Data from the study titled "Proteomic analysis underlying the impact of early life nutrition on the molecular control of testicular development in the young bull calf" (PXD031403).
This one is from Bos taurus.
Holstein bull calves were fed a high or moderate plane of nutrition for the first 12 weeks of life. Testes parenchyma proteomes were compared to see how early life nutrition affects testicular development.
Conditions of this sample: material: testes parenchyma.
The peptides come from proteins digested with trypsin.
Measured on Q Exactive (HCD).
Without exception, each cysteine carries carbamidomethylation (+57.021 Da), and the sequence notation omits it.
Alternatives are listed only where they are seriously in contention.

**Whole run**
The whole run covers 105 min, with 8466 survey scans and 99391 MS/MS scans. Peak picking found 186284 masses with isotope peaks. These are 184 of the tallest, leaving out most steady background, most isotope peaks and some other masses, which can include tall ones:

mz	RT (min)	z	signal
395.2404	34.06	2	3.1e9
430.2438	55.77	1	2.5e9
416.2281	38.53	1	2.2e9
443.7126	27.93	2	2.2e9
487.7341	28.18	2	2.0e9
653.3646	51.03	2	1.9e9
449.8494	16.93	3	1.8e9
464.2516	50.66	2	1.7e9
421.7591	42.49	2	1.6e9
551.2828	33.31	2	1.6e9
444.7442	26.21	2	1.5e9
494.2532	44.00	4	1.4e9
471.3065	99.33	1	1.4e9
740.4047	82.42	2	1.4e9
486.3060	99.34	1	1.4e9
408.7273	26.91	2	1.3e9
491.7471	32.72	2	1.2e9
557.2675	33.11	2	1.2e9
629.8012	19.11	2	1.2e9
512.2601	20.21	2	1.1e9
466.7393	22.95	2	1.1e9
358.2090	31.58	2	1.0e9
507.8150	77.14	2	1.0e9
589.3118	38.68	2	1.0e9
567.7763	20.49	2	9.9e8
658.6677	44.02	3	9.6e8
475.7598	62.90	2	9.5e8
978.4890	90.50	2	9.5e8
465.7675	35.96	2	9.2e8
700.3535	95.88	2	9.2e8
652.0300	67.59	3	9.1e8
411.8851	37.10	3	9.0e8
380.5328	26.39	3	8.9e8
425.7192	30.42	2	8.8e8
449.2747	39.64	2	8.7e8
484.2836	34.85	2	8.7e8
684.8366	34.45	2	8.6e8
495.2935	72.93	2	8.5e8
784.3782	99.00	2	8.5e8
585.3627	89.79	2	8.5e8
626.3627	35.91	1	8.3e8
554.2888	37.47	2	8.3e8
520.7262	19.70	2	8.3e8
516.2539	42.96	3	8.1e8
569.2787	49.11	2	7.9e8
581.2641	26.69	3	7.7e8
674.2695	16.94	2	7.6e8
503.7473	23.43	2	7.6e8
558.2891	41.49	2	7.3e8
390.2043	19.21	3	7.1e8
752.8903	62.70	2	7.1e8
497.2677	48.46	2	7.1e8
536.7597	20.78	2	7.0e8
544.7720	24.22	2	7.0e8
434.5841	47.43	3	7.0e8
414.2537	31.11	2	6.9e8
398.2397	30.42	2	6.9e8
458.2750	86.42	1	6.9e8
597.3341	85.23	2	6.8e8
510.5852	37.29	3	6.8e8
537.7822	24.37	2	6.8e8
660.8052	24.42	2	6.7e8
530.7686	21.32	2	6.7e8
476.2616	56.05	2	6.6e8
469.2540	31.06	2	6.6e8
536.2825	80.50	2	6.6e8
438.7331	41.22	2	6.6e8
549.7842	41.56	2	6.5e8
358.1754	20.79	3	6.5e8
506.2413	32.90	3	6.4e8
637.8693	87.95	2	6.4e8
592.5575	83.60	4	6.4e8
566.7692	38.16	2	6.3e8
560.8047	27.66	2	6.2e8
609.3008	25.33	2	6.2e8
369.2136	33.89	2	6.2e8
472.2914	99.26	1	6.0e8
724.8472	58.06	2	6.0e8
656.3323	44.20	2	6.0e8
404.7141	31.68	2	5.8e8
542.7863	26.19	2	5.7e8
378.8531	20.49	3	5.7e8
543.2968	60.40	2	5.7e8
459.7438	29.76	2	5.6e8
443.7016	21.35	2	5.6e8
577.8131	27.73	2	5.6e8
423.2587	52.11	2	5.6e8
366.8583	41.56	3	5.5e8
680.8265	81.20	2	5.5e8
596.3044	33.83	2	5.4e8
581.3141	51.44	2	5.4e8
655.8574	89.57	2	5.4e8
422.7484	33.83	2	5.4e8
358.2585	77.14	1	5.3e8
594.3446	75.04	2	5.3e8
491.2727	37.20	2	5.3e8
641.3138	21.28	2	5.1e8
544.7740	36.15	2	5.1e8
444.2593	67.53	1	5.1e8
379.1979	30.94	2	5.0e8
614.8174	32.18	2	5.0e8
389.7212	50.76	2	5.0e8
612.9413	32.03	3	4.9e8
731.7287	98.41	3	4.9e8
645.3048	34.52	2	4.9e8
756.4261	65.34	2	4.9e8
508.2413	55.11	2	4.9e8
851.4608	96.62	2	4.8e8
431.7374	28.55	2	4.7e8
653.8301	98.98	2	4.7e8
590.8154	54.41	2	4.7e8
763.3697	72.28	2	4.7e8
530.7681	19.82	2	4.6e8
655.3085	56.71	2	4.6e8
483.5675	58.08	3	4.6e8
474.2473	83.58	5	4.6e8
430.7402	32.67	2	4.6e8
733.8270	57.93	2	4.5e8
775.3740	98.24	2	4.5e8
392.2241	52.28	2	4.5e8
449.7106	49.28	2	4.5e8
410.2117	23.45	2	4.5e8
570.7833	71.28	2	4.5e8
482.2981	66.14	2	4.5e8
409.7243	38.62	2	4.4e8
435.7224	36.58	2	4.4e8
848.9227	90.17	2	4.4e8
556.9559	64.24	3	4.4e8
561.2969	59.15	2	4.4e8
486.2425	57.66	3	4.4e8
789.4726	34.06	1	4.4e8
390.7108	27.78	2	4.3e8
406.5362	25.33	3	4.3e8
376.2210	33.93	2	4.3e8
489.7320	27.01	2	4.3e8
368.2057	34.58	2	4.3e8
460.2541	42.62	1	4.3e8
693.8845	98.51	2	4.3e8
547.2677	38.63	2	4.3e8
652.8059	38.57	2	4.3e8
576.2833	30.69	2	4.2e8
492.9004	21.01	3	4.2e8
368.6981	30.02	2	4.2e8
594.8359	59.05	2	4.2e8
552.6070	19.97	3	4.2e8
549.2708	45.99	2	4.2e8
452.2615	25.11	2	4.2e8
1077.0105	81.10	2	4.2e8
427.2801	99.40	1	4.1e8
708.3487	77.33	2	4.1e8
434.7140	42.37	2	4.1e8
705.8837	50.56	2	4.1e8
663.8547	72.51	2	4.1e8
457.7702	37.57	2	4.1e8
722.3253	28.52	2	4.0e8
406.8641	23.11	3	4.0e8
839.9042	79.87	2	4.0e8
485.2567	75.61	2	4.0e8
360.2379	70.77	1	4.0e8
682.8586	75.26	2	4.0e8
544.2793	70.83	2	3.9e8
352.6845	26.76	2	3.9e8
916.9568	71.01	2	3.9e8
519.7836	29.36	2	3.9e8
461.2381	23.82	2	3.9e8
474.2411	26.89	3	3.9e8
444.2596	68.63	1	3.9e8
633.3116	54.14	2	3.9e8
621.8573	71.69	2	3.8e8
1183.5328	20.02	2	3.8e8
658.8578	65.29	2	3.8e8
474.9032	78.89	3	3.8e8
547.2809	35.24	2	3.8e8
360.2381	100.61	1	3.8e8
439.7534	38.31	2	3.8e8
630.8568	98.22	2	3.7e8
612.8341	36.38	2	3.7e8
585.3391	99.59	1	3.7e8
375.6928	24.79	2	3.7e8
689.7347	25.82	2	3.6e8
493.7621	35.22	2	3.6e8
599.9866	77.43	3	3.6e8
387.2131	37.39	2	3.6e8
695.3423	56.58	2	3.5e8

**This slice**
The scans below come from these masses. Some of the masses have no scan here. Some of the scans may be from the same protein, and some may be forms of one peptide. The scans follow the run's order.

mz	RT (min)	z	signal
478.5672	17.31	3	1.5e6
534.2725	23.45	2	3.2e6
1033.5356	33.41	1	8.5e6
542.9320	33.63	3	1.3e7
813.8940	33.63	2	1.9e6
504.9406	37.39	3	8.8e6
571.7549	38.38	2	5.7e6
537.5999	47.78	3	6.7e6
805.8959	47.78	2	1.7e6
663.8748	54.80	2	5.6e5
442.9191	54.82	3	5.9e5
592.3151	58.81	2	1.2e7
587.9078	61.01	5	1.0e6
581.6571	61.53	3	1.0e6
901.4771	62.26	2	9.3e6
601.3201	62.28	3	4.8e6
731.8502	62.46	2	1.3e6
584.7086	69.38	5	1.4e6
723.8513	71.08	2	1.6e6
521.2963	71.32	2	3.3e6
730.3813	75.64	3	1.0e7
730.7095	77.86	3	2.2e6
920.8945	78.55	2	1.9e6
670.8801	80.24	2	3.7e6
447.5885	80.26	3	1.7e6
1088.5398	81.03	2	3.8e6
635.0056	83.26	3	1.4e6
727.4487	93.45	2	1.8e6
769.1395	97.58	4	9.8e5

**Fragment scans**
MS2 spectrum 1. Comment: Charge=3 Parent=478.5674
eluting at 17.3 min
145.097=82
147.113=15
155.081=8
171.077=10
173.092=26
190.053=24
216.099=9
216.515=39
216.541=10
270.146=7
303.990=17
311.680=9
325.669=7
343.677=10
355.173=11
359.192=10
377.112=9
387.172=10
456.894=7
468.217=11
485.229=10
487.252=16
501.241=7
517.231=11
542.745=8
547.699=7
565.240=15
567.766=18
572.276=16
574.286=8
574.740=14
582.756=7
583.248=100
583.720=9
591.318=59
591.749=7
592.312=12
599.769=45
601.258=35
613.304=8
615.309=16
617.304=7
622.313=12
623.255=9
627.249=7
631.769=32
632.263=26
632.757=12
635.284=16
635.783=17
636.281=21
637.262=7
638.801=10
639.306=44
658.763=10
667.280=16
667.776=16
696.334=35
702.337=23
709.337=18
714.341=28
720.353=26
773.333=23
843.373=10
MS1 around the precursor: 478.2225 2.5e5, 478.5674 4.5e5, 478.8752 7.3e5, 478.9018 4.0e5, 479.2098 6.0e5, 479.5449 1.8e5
Peaks accounted for: 147.113 y1, 720.353 y6, 617.304 y10^2, 601.258 b5, 714.341 b6, 359.192 y3-NH3, 487.252 y4-NH3, 574.286 y5-NH3, 702.337 y6-H2O, 468.217 b4-H2O, 583.248 b5-H2O, 696.334 b6-H2O, 635.284 b11-H2O^2, 635.783 b11-NH3^2, 173.092 a2, 636.281 b11-NH3^2 M+1
Match: EAREDLESQQTK
Estimated confidence: 90%

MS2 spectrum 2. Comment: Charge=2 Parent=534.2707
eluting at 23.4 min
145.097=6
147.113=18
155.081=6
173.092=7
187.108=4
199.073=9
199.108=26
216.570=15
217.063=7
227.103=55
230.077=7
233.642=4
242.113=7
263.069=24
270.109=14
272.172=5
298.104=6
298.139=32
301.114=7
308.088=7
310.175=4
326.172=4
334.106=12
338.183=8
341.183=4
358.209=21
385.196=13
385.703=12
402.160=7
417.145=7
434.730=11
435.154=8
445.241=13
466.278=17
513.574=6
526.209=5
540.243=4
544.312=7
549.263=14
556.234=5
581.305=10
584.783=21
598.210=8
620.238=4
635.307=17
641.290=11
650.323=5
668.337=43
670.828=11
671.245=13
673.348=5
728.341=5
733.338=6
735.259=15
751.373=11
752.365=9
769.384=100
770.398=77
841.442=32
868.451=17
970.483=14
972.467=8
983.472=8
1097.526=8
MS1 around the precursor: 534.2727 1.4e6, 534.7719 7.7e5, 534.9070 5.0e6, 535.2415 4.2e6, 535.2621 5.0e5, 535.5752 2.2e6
Peaks accounted for: 147.113 y1, 358.209 y3, 445.241 y4, 544.312 y5, 673.348 y6, 770.398 y7, 385.703 y7^2, 841.442 y8, 970.483 y9, 227.103 b2, 298.139 b3, 341.183 y3-NH3, 199.108 a2, 326.172 internal-PEV
Match: PEAPEVSPNK
Estimated confidence: 99%

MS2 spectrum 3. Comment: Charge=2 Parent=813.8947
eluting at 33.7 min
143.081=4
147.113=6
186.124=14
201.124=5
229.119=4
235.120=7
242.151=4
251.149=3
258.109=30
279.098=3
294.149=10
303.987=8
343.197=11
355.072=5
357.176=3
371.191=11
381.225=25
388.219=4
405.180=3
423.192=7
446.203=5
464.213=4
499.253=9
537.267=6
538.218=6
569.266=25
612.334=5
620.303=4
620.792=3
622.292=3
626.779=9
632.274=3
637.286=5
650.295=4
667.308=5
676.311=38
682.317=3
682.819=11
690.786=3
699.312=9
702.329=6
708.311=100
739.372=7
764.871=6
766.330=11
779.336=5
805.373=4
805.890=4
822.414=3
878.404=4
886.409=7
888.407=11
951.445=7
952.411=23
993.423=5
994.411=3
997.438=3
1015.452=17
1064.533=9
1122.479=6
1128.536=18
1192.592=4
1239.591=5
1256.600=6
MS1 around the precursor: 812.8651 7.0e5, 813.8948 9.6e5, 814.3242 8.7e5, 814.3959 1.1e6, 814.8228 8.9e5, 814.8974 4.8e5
Peaks accounted for: 147.113 y1, 381.225 y3, 739.372 y6, 886.409 y7, 1015.452 y8, 1128.536 y9, 1256.600 y10, 143.081 b2, 258.109 b3, 371.191 b4, 499.253 b5, 612.334 b6, 888.407 b8, 822.414 y7-CH4SO, 997.438 y8-H2O, 1064.533 y9-CH4SO, 1192.592 y10-CH4SO, 343.197 a4, 805.373 precursor-NH3^2, 357.176 internal-DLQ
Match: AADLQLEM[Oxidation]TQEPHK
Estimated confidence: 99%

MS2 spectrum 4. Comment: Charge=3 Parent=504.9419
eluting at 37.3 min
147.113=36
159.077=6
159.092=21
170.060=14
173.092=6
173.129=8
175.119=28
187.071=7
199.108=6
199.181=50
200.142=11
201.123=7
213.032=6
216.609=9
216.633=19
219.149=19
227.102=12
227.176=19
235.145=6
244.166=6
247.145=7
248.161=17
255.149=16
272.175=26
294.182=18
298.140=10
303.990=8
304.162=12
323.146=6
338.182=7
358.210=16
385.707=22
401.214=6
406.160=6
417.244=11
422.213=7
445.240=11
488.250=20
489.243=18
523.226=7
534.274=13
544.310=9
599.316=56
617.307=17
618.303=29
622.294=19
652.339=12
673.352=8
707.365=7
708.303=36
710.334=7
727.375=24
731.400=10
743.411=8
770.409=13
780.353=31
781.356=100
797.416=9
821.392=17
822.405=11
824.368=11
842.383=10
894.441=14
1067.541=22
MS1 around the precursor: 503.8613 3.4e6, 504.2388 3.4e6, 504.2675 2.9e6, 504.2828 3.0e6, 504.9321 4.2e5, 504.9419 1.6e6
Against scan 2, this peptide measures about 445.28 Da heavier. Recurring here: scan 2's y1, y3, y4, y5, y6, y7 and y7^2. Moved by the same mass: that scan's b3 to 743.411 (b7 here).
Peaks accounted for: 147.113 y1, 358.210 y3, 445.240 y4, 544.310 y5, 673.352 y6, 770.409 y7, 385.707 y7^2, 1067.541 y10, 534.274 y10^2, 247.145 b2, 743.411 b7, 219.149 a2
Match: VFAKPEAPEVSPNK
Estimated confidence: 99%

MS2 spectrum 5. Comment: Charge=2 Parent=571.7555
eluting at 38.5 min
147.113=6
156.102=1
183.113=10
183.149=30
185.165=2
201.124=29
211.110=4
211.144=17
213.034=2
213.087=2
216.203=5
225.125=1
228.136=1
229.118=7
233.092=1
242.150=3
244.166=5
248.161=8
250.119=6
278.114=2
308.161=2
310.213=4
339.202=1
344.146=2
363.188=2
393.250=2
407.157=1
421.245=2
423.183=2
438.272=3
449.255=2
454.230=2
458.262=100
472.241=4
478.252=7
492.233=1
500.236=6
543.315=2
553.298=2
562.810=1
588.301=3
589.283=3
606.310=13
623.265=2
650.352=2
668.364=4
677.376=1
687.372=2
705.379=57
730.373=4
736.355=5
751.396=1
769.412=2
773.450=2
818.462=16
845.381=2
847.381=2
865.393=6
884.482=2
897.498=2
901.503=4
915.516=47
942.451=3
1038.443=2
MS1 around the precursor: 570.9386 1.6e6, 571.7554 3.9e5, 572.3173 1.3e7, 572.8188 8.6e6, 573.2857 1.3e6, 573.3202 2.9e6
Peaks accounted for: 147.113 y1, 363.188 y3, 492.233 y4, 623.265 y5, 736.355 y6, 865.393 y7, 278.114 b2, 407.157 b3, 847.381 y7-H2O, 250.119 a2
Match: NYELMESEK
Estimated confidence: 90%

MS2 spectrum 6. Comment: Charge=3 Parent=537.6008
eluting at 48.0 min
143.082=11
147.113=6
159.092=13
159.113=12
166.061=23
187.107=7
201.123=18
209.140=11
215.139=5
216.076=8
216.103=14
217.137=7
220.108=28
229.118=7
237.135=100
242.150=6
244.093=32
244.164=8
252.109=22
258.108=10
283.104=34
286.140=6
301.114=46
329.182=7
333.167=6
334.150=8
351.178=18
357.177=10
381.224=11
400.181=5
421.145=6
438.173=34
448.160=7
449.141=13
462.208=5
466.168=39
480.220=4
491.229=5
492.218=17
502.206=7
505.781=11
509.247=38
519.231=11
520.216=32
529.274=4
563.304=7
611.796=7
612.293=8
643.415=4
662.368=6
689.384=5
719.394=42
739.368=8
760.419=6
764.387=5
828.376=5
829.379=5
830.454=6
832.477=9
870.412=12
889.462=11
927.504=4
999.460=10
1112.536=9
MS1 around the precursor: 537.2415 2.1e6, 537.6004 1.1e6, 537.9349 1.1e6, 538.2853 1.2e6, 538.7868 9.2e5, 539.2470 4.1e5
Compared with scan 3, this peptide measures about 15.99 Da lighter. Shared peaks include that scan's b2, b3, y1, y3 and y6. Shifted by that mass: scan 3's y7 to 870.412, y8 to 999.460, y9 to 1112.536.
Peaks accounted for: 147.113 y1, 381.224 y3, 739.368 y6, 870.412 y7, 999.460 y8, 1112.536 y9, 143.082 b2, 258.108 b3, 491.229 y8-H2O^2, 611.796 y10-H2O^2, 612.293 y10-NH3^2
Match: AADLQLEMTQEPHK
Estimated confidence: 90%
Another precursor seems to contribute: AGDLGVDLTSK, charge 2, m/z 538.29; its peaks: 244.093 b3, 357.177 b4, 563.304 y5, 662.368 y6, 719.394 y7, 832.477 y8

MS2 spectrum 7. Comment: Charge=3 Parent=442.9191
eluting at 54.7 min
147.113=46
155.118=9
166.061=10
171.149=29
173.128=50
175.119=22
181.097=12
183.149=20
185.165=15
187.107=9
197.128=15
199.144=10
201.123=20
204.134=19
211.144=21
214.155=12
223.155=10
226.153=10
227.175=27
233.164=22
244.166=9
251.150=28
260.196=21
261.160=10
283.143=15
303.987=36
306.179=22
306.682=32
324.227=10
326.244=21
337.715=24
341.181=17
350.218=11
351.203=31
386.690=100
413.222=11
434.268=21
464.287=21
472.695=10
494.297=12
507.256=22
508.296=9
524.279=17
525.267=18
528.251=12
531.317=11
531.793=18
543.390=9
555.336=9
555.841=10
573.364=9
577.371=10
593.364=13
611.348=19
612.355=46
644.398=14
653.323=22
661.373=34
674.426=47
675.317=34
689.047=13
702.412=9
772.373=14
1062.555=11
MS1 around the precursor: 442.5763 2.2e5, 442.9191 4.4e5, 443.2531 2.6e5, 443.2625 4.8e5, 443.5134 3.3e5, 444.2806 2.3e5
Peaks accounted for: 147.113 y1, 204.134 y2, 351.203 y3, 464.287 y4, 577.371 y5, 674.426 y6, 337.715 y6^2, 226.153 b2, 341.181 b3, 525.267 b5, 653.323 b6, 187.107 y2-NH3, 507.256 b5-H2O, 324.227 internal-PLL
Match: KPDPSQPLLFGK
Estimated confidence: 99%

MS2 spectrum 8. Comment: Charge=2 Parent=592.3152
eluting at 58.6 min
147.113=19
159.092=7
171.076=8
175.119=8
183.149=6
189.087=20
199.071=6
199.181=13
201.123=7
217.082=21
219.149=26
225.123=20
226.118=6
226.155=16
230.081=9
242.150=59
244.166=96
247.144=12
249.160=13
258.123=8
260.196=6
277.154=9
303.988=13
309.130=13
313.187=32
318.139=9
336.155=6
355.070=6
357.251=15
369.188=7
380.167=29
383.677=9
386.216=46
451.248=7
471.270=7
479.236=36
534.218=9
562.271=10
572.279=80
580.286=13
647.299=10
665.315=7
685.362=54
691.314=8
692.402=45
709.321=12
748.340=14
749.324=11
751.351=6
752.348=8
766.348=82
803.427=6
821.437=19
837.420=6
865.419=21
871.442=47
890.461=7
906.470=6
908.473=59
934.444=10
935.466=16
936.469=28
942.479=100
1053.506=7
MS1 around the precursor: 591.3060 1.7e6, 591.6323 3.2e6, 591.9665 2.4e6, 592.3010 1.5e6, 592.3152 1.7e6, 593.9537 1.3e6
Peaks accounted for: 175.119 y1, 386.216 y4, 572.279 y6, 685.362 y7, 871.442 y8, 942.479 y9, 242.150 b2, 313.187 b3, 369.188 y4-NH3, 1053.506 y10-NH3, 225.123 b2-NH3, 935.466 b9-NH3, 159.092 immonium W
Match: LQAWLGEPGGR
Estimated confidence: 99%
Another precursor seems to contribute: NGHAVTEGVSETSFLPK, charge 3, m/z 591.63; its peaks: 147.113 y1, 244.166 y2, 309.130 b3, 357.251 y3, 380.167 b4, 479.236 b5, 580.286 b6, 692.402 y6, 709.321 b7, 766.348 b8, 821.437 y7, 865.419 b9, 908.473 y8

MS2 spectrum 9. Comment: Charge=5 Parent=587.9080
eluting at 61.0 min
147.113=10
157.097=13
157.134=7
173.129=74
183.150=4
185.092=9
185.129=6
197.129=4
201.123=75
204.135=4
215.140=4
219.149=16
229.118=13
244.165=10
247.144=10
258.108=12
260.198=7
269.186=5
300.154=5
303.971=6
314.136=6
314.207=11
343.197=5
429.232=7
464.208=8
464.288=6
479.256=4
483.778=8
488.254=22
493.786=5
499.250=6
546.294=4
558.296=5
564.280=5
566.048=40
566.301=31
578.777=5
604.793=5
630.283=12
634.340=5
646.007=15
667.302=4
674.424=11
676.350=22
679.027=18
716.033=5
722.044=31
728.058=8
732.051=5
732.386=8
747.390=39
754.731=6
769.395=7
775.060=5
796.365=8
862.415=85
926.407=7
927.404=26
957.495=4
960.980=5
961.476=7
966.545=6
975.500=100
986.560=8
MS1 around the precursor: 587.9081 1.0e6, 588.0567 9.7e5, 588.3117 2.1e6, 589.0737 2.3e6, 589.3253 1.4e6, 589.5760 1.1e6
Peaks accounted for: 147.113 y1, 204.135 y2, 464.288 y4, 674.424 y6, 986.560 y9, 493.786 y9^2, 732.051 y19^3, 775.060 y20^3, 258.108 b3, 499.250 b5, 796.365 b14-NH3^2, 732.386 y19^3 M+1
Match: AADLQLEM[Oxidation]TQEPHKKPDPSQPLLFGK at M+1
Estimated confidence: 40%
Alternatives: AADLQLEMTQEP[Oxidation]HKKPDPSQPLLFGK at M+1 (prob. 10%); AADLQLEMTQEPHKKP[Oxidation]DPSQPLLFGK at M+1 (prob. 10%)

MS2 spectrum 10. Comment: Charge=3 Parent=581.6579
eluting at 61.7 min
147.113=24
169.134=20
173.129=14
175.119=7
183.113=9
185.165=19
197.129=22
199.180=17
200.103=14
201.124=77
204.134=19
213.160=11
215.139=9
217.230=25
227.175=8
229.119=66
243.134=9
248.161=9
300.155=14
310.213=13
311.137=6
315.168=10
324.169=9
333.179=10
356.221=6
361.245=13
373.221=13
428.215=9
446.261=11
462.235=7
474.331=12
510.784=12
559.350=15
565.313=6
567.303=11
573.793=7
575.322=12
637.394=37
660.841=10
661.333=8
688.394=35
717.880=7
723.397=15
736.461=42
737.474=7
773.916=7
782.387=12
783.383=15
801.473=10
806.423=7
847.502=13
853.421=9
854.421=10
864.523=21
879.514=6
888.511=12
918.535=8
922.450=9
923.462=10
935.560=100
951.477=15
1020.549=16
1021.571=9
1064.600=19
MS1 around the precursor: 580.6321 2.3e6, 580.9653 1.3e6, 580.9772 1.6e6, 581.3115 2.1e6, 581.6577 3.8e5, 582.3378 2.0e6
Peaks accounted for: 175.119 y1, 373.221 y3, 567.303 y5, 1020.549 y10, 510.784 y10^2, 660.841 y13^2, 773.916 y15^2, 197.129 b2, 310.213 b3, 723.397 b7, 169.134 a2
Match: PVLIGNEPSLGVGHPTR
Estimated confidence: 75%

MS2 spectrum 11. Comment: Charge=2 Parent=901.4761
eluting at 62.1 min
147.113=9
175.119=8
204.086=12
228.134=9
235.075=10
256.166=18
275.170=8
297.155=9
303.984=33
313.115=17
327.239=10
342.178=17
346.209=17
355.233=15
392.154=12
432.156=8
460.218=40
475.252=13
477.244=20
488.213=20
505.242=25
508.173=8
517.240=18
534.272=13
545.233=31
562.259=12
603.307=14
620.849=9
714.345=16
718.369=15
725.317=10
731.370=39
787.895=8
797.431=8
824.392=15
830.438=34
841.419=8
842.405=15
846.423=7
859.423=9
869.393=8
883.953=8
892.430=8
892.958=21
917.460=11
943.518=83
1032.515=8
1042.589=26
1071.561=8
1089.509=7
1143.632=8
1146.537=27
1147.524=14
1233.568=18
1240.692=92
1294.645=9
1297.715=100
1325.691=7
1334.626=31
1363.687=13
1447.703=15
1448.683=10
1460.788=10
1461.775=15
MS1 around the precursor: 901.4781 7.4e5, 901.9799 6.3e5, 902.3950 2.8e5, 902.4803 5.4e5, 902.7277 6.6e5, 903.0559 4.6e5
Peaks accounted for: 147.113 y1, 275.170 y2, 346.209 y3, 475.252 y4, 603.307 y5, 731.370 y6, 830.438 y7, 943.518 y8, 1042.589 y9, 1143.632 y10, 1240.692 y11, 620.849 y11^2, 1297.715 y12, 1460.788 y13, 228.134 b3, 342.178 b4, 505.242 b5, 562.259 b6, 859.423 b9, 714.345 y6-NH3, 488.213 b5-NH3, 545.233 b6-NH3, 841.419 b9-H2O, 842.405 b9-NH3, 477.244 a5, 534.272 a6, 892.958 precursor-NH3^2, 392.154 internal-GGNY
Match: LGGNYGPTVLVQQEAQK
Estimated confidence: 99%

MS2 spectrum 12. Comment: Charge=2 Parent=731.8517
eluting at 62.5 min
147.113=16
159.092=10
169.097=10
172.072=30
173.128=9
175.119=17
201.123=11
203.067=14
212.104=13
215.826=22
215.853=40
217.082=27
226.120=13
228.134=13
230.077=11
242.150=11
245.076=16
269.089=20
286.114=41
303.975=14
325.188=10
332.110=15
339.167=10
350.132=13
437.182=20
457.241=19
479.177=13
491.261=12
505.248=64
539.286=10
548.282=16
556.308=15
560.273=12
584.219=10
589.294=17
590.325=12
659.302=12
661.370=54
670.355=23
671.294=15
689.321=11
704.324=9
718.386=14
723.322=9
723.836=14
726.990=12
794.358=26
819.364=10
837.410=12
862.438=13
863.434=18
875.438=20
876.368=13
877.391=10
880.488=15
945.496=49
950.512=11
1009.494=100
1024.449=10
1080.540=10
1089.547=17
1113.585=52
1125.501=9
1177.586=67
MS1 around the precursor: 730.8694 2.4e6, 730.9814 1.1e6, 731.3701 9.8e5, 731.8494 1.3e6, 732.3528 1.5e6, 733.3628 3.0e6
Peaks accounted for: 175.119 y1, 671.294 y4, 1009.494 y7, 505.248 y7^2, 1080.540 y8, 1177.586 y9, 589.294 y9^2, 172.072 b2, 286.114 b3, 1125.501 b10, 945.496 y7-CH4SO, 1113.585 y9-CH4SO, 269.089 b3-NH3, 437.182 b5-NH3, 875.438 b9-CH4SO, 159.092 immonium W
Match: NGNPAPQIM[Oxidation]WYR
Estimated confidence: 99%

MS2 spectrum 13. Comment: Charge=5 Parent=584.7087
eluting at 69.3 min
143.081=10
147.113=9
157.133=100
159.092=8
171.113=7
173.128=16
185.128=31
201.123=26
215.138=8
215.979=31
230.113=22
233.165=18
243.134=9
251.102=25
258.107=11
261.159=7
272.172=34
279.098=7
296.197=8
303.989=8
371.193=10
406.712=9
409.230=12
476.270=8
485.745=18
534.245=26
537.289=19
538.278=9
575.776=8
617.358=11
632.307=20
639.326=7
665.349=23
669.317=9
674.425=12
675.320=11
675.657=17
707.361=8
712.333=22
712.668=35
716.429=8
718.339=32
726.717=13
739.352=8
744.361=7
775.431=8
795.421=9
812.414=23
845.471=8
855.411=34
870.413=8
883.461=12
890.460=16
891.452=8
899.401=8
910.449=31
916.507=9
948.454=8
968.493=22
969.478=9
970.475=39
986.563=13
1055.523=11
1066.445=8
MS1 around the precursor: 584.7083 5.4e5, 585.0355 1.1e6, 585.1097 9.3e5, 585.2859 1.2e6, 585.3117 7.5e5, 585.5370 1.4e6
Peaks accounted for: 147.113 y1, 674.425 y6, 986.563 y9, 726.717 y19^3, 143.081 b2, 258.107 b3, 371.193 b4, 230.113 a3
Match: AADLQLEMTQEPHKKPDPSQPLLFGK at M+1
Estimated confidence: 70%

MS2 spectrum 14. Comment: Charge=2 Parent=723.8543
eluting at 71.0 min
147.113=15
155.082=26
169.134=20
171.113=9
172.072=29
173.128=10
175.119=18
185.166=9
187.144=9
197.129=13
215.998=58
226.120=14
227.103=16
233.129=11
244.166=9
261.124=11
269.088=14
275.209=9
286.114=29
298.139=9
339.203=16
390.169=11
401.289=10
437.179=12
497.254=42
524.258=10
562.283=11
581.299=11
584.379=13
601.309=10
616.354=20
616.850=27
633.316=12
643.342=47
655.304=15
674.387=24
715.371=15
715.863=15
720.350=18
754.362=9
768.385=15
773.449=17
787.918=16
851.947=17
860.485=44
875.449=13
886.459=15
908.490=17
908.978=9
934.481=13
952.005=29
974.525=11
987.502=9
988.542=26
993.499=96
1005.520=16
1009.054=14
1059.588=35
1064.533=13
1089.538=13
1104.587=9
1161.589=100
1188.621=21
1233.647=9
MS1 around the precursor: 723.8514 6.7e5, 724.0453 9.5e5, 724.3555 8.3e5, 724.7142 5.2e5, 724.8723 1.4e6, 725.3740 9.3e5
Compared with scan 12, the neutral mass is about 15.99 Da lighter. The peaks in common include scan 12's b2, b3 and y1. Shifted by that mass, divided by the ion's charge: that scan's y4 to 655.304, y7 to 993.499, y7^2 to 497.254, y8 to 1064.533, y9 to 1161.589.
Peaks accounted for: 175.119 y1, 524.258 y3, 655.304 y4, 768.385 y5, 993.499 y7, 497.254 y7^2, 1064.533 y8, 1161.589 y9, 581.299 y9^2, 172.072 b2, 286.114 b3, 269.088 b3-NH3, 437.179 b5-NH3, 339.203 internal-PQI
Match: NGNPAPQIMWYR
Estimated confidence: 99%

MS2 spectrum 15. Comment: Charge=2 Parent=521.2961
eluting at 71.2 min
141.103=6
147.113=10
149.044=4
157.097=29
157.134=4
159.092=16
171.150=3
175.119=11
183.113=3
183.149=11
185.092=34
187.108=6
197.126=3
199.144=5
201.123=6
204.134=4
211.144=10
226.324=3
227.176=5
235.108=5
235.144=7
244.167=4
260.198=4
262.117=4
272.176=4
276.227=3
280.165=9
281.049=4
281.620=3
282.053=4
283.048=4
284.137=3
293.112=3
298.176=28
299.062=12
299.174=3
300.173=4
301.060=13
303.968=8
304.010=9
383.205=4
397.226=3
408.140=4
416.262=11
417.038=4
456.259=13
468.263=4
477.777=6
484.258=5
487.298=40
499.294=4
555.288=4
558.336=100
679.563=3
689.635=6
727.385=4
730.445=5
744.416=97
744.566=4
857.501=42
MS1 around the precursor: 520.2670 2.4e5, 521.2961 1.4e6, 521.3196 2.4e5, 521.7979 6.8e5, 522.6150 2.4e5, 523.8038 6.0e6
Peaks accounted for: 175.119 y1, 416.262 y4, 487.298 y5, 558.336 y6, 744.416 y7, 857.501 y8, 477.777 y9^2, 185.092 b2, 298.176 b3, 484.258 b4, 555.288 b5, 727.385 y7-NH3, 280.165 b3-H2O, 157.097 a2, 456.259 a4, 183.149 internal-PL-CO, 211.144 internal-PL, 272.176 internal-LW-CO, 300.173 internal-LW, 397.226 internal-PLW, 468.263 internal-PLWA, 159.092 immonium W
Match: SPLWAAGLAR
Estimated confidence: 99%

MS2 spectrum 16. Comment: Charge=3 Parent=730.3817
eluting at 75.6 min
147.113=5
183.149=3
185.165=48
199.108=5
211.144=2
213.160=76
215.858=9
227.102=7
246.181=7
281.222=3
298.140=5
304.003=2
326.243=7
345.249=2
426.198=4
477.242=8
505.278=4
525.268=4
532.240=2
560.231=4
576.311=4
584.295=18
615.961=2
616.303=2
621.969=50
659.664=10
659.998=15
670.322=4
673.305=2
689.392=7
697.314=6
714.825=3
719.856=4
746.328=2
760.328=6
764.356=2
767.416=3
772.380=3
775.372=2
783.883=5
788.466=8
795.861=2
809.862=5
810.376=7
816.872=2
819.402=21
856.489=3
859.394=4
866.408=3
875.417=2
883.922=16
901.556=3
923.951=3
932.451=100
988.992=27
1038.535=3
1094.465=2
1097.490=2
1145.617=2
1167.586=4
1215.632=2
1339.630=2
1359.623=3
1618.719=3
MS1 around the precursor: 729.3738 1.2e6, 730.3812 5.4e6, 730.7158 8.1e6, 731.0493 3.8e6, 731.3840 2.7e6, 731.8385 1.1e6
Peaks accounted for: 147.113 y1, 246.181 y2, 345.249 y3, 505.278 y4, 767.416 y6, 1038.535 y8, 1167.586 y9, 584.295 y9^2, 1339.630 y11, 670.322 y11^2, 719.856 y12^2, 783.883 y13^2, 819.402 y14^2, 883.922 y15^2, 932.451 y16^2, 621.969 y16^3, 988.992 y17^2, 659.664 y17^3, 213.160 b2, 326.243 b3, 775.372 y13-NH3^2, 875.417 y15-NH3^2, 185.165 a2, 183.149 internal-LP-CO, 199.108 internal-PE-CO, 211.144 internal-LP, 227.102 internal-PE, 298.140 internal-PEA, 426.198 internal-PEAQ, 525.268 internal-PEAQV, 659.998 y17^3 M+1
Match: LVLPEAQVGDERDYVCVVK
Estimated confidence: 99%
Another precursor seems to contribute: SDIDEIVLVGGSTR, charge 2, m/z 730.88; its peaks: 477.242 y5, 576.311 y6, 673.305 b6, 689.392 y7, 788.466 y8, 1145.617 y11

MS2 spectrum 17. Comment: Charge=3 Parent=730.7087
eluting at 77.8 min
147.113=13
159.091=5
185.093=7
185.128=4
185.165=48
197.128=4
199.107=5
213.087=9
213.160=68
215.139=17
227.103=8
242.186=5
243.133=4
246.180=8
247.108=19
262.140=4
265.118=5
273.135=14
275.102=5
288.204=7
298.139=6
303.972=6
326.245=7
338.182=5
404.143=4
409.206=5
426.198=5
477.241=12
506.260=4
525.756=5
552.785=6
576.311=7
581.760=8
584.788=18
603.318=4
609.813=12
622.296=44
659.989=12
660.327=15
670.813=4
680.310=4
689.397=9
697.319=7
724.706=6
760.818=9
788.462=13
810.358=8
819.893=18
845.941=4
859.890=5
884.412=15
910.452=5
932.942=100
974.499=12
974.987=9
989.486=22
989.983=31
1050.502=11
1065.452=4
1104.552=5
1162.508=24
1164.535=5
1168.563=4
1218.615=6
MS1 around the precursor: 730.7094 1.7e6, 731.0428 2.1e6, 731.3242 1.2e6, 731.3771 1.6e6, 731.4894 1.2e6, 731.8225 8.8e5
Peaks accounted for: nothing assigned
Match: no peptide assigned

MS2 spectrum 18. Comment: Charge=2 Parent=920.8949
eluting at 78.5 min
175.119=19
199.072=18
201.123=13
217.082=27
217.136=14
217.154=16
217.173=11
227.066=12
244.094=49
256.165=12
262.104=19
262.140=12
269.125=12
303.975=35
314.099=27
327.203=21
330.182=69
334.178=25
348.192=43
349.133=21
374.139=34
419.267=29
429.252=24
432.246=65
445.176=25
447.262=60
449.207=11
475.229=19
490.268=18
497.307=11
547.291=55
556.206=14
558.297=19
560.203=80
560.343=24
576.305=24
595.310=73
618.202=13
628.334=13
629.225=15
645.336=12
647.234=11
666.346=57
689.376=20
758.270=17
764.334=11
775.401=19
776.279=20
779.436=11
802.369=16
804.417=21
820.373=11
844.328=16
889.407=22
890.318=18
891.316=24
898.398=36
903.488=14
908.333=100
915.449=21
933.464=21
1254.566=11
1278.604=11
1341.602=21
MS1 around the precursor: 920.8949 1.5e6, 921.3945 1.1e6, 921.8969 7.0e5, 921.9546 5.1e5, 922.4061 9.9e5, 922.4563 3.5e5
Peaks accounted for: 262.104 y2, 349.133 y3, 908.333 y8, 201.123 b2, 348.192 b3, 447.262 b4, 560.343 b5, 689.376 b6, 804.417 b7, 933.464 b8, 244.094 y2-H2O, 844.328 y8-CH4SO, 890.318 y8-H2O, 891.316 y8-NH3, 330.182 b3-H2O, 429.252 b4-H2O, 915.449 b8-H2O, 419.267 a4, 334.178 internal-SFV, 374.139 internal-EPM[Oxidation], 445.176 internal-PM[Oxidation]EA, 560.203 internal-PM[Oxidation]EAD, 647.234 internal-PM[Oxidation]EADS
Match: LSFVLEDEPM[Oxidation]EADSEN
Estimated confidence: 99%

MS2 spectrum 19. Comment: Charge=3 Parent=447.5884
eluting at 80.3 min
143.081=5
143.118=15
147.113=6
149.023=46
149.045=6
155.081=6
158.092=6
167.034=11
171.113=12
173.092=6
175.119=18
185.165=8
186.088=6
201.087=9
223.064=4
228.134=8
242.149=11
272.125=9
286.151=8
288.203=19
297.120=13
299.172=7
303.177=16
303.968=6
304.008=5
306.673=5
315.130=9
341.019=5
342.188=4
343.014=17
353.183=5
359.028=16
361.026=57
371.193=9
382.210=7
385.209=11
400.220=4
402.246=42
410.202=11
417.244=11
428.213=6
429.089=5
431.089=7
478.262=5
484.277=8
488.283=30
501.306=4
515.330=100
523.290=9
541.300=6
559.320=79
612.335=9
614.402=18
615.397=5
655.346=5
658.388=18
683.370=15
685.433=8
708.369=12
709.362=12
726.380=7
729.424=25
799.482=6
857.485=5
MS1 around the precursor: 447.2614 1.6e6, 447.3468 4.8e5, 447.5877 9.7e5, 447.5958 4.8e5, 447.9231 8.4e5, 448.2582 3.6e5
Peaks accounted for: 175.119 y1, 288.203 y2, 417.244 y3, 488.283 y4, 559.320 y5, 658.388 y6, 729.424 y7, 857.485 y8, 171.113 b2, 242.149 b3, 371.193 b4, 484.277 b5, 612.335 b6, 683.370 b7, 158.092 y1-NH3, 400.220 y3-NH3, 353.183 b4-H2O, 143.118 a2, 272.125 internal-AAE, 299.172 internal-QAV, 385.209 internal-AAEL
Match: VAAELQAVAAELR
Estimated confidence: 99%

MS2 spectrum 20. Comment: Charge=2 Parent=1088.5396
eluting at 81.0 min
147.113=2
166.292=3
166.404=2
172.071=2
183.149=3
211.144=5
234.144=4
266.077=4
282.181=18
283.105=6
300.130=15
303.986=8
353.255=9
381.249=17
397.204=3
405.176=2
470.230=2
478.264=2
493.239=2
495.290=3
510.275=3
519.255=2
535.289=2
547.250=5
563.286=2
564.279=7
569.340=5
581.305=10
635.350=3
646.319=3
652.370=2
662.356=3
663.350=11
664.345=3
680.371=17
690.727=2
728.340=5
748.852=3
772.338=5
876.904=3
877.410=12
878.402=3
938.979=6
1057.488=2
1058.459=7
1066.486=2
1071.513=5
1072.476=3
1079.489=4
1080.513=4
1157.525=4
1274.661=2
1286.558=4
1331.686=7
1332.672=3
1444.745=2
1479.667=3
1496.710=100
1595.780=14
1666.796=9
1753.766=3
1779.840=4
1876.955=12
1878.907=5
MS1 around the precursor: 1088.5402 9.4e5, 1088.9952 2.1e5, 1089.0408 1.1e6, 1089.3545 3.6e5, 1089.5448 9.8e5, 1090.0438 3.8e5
Peaks accounted for: 728.340 y6, 1058.459 y9, 1157.525 y10, 1286.558 y11, 1496.710 y13, 748.852 y13^2, 1595.780 y14, 1666.796 y15, 1876.955 y17, 938.979 y17^2, 172.071 b2, 300.130 b3, 510.275 b5, 581.305 b6, 680.371 b7, 1479.667 y13-NH3, 283.105 b3-NH3, 493.239 b5-NH3, 563.286 b6-H2O, 564.279 b6-NH3, 662.356 b7-H2O, 663.350 b7-NH3, 183.149 internal-PL-CO, 211.144 internal-PL, 282.181 internal-PLA, 381.249 internal-PLAV
Match: NGQPLAVPLEVNSEGYMTTR
Estimated confidence: 90%

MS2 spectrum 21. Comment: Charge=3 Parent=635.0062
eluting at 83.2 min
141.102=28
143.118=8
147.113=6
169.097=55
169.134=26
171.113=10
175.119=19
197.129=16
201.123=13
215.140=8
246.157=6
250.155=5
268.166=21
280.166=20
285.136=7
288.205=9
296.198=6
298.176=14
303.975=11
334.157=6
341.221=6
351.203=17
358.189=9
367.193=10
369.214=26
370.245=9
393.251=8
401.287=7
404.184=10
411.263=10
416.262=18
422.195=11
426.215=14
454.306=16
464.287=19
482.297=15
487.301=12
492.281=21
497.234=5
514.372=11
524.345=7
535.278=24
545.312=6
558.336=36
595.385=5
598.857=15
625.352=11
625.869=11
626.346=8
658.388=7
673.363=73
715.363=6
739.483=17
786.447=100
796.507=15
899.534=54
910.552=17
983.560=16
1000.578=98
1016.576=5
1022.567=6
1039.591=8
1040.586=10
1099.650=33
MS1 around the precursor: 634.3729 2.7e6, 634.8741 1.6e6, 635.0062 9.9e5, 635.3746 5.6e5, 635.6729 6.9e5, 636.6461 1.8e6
Peaks accounted for: 175.119 y1, 288.205 y2, 401.287 y3, 514.372 y4, 739.483 y6, 370.245 y6^2, 796.507 y7, 910.552 y8, 1039.591 y9, 285.136 b2, 422.195 b3, 535.278 b4, 367.193 b6^2, 497.234 b8^2, 1022.567 y9-NH3, 404.184 b3-H2O, 715.363 b6-H2O, 358.189 b6-H2O^2, 1040.586 y9 M+1
Match: HFHIPTMENGPQLILR
Estimated confidence: 99%
Another precursor seems to contribute: APVTLLDAAGLAR, charge 2, m/z 634.37; its peaks: 169.097 b2, 246.157 y2, 268.166 b3, 369.214 b4, 416.262 y4, 482.297 b5, 487.301 y5, 558.336 y6, 595.385 b6, 673.363 y7, 786.447 y8, 899.534 y9, 1000.578 y10, 1099.650 y11

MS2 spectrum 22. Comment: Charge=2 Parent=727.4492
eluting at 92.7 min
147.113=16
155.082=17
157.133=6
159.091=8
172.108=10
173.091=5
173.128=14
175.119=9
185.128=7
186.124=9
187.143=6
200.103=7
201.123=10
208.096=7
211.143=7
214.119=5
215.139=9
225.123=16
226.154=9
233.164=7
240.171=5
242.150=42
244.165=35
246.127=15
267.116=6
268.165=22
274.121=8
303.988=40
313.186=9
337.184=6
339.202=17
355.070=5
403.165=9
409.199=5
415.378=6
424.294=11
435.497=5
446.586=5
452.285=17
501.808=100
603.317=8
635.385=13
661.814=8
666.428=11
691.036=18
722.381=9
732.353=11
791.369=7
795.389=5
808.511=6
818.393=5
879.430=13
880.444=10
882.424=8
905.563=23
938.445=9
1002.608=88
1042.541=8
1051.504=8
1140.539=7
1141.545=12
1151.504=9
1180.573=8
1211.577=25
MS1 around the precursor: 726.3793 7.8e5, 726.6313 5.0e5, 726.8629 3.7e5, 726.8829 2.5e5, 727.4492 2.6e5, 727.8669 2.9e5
Peaks accounted for: 175.119 y1, 666.428 y6, 905.563 y9, 1002.608 y10, 501.808 y10^2, 635.385 y13^2, 185.128 b2, 339.202 b4, 452.285 b5, 157.133 a2, 424.294 a5, 268.165 internal-LPG, 337.184 internal-PPAA
Match: ALPGLPPAAPPLLAR
Estimated confidence: 99%
Another precursor seems to contribute: LQANFFEMDIPK, charge 2, m/z 726.86; its peaks: 147.113 y1, 242.150 b2, 244.165 y2, 313.186 b3, 603.317 y5, 879.430 y7, 1140.539 y9, 1211.577 y10

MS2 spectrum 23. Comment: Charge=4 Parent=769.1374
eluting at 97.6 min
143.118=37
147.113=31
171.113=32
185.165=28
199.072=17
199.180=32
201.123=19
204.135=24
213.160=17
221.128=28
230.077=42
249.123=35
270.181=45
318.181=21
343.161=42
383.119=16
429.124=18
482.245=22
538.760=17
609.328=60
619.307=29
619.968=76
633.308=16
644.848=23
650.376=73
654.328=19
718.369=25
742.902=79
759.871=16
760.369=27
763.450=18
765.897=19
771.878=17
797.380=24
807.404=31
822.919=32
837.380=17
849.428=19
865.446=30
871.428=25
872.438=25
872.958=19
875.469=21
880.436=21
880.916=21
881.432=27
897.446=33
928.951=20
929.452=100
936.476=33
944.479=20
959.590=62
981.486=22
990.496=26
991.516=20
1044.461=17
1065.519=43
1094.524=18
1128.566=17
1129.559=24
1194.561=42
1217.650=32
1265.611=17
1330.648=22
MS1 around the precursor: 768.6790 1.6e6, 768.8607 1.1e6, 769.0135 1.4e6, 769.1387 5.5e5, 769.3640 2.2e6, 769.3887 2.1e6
Peaks accounted for: 650.376 y5, 763.450 y6, 959.590 y8, 742.902 y14^2, 822.919 y15^2, 872.438 y16^2, 981.486 y18^2, 991.516 y27^3, 1330.648 b12, 1094.524 b10-H2O
Match: THWGLSDLTTFAVCPAGN[Deamidated]GQPVLPHLQR
Estimated confidence: 70%
Alternatives: THWGLSDLTTFAVCPAGNGQ[Deamidated]PVLPHLQR (prob. 5%)

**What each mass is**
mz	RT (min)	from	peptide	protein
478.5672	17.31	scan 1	EAREDLESQQTK	CCDC51
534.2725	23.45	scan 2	PEAPEVSPNK	BCAM
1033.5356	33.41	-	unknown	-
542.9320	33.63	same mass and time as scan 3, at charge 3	AADLQLEM[Oxidation]TQEPHK	BCAT2
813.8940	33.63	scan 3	AADLQLEM[Oxidation]TQEPHK	BCAT2
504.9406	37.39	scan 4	VFAKPEAPEVSPNK	BCAM
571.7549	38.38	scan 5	NYELMESEK	ERLIN2
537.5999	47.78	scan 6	AADLQLEMTQEPHK	BCAT2
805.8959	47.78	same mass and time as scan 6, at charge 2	AADLQLEMTQEPHK	BCAT2
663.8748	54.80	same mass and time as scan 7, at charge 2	KPDPSQPLLFGK	BCAT2
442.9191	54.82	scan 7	KPDPSQPLLFGK	BCAT2
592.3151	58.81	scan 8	LQAWLGEPGGR	AMH
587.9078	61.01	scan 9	AADLQLEM[Oxidation]TQEPHKKPDPSQPLLFGK at M+1 (only a guess)	BCAT2, if the peptide is right
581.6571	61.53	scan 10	PVLIGNEPSLGVGHPTR (uncertain)	BCAT2, if the peptide is right
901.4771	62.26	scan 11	LGGNYGPTVLVQQEAQK	BCAT2
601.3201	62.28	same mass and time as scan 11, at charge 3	LGGNYGPTVLVQQEAQK	BCAT2
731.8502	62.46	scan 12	NGNPAPQIM[Oxidation]WYR	BCAM
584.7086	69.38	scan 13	AADLQLEMTQEPHKKPDPSQPLLFGK at M+1 (uncertain)	BCAT2, if the peptide is right
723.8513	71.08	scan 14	NGNPAPQIMWYR	BCAM
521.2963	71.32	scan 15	SPLWAAGLAR	AMH
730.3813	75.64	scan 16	LVLPEAQVGDERDYVCVVK	BCAM
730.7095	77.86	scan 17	unknown	-
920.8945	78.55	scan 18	LSFVLEDEPM[Oxidation]EADSEN	ERLIN2
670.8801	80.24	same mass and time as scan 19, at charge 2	VAAELQAVAAELR	AMH
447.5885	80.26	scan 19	VAAELQAVAAELR	AMH
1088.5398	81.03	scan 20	NGQPLAVPLEVNSEGYMTTR	BCAM
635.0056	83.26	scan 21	HFHIPTMENGPQLILR	BCAT2
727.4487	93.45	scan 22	ALPGLPPAAPPLLAR	AMH
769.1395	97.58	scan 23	THWGLSDLTTFAVCPAGN[Deamidated]GQPVLPHLQR (uncertain)	AMH, if the peptide is right

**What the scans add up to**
- Scans 2, 4, 12, 14, 16 and 20: 5 peptides of Basal cell adhesion molecule (BCAM, Q9MZ08). These scans cover residues 110-128, 143-156 and 176-207 of its 628 residues.
- Scans 3, 6, 7, 11 and 21: 4 peptides of Branched-chain-amino-acid aminotransferase, mitochondrial (BCAT2, Q5EA40). These scans cover residues 34-59, 231-247 and 357-372 of its 393 residues. Scans 9, 10 and 13 may belong here too.
- Scans 5 and 18: 2 peptides of Erlin-2 (ERLIN2, Q1RMU4). These scans cover residues 182-190 and 323-338 of its 338 residues.
- Scans 8, 15, 19 and 22: 4 peptides of Muellerian-inhibiting factor (AMH, P03972). These scans cover residues 132-142, 383-392 and 394-421 of its 575 residues. Scan 23 may belong here too.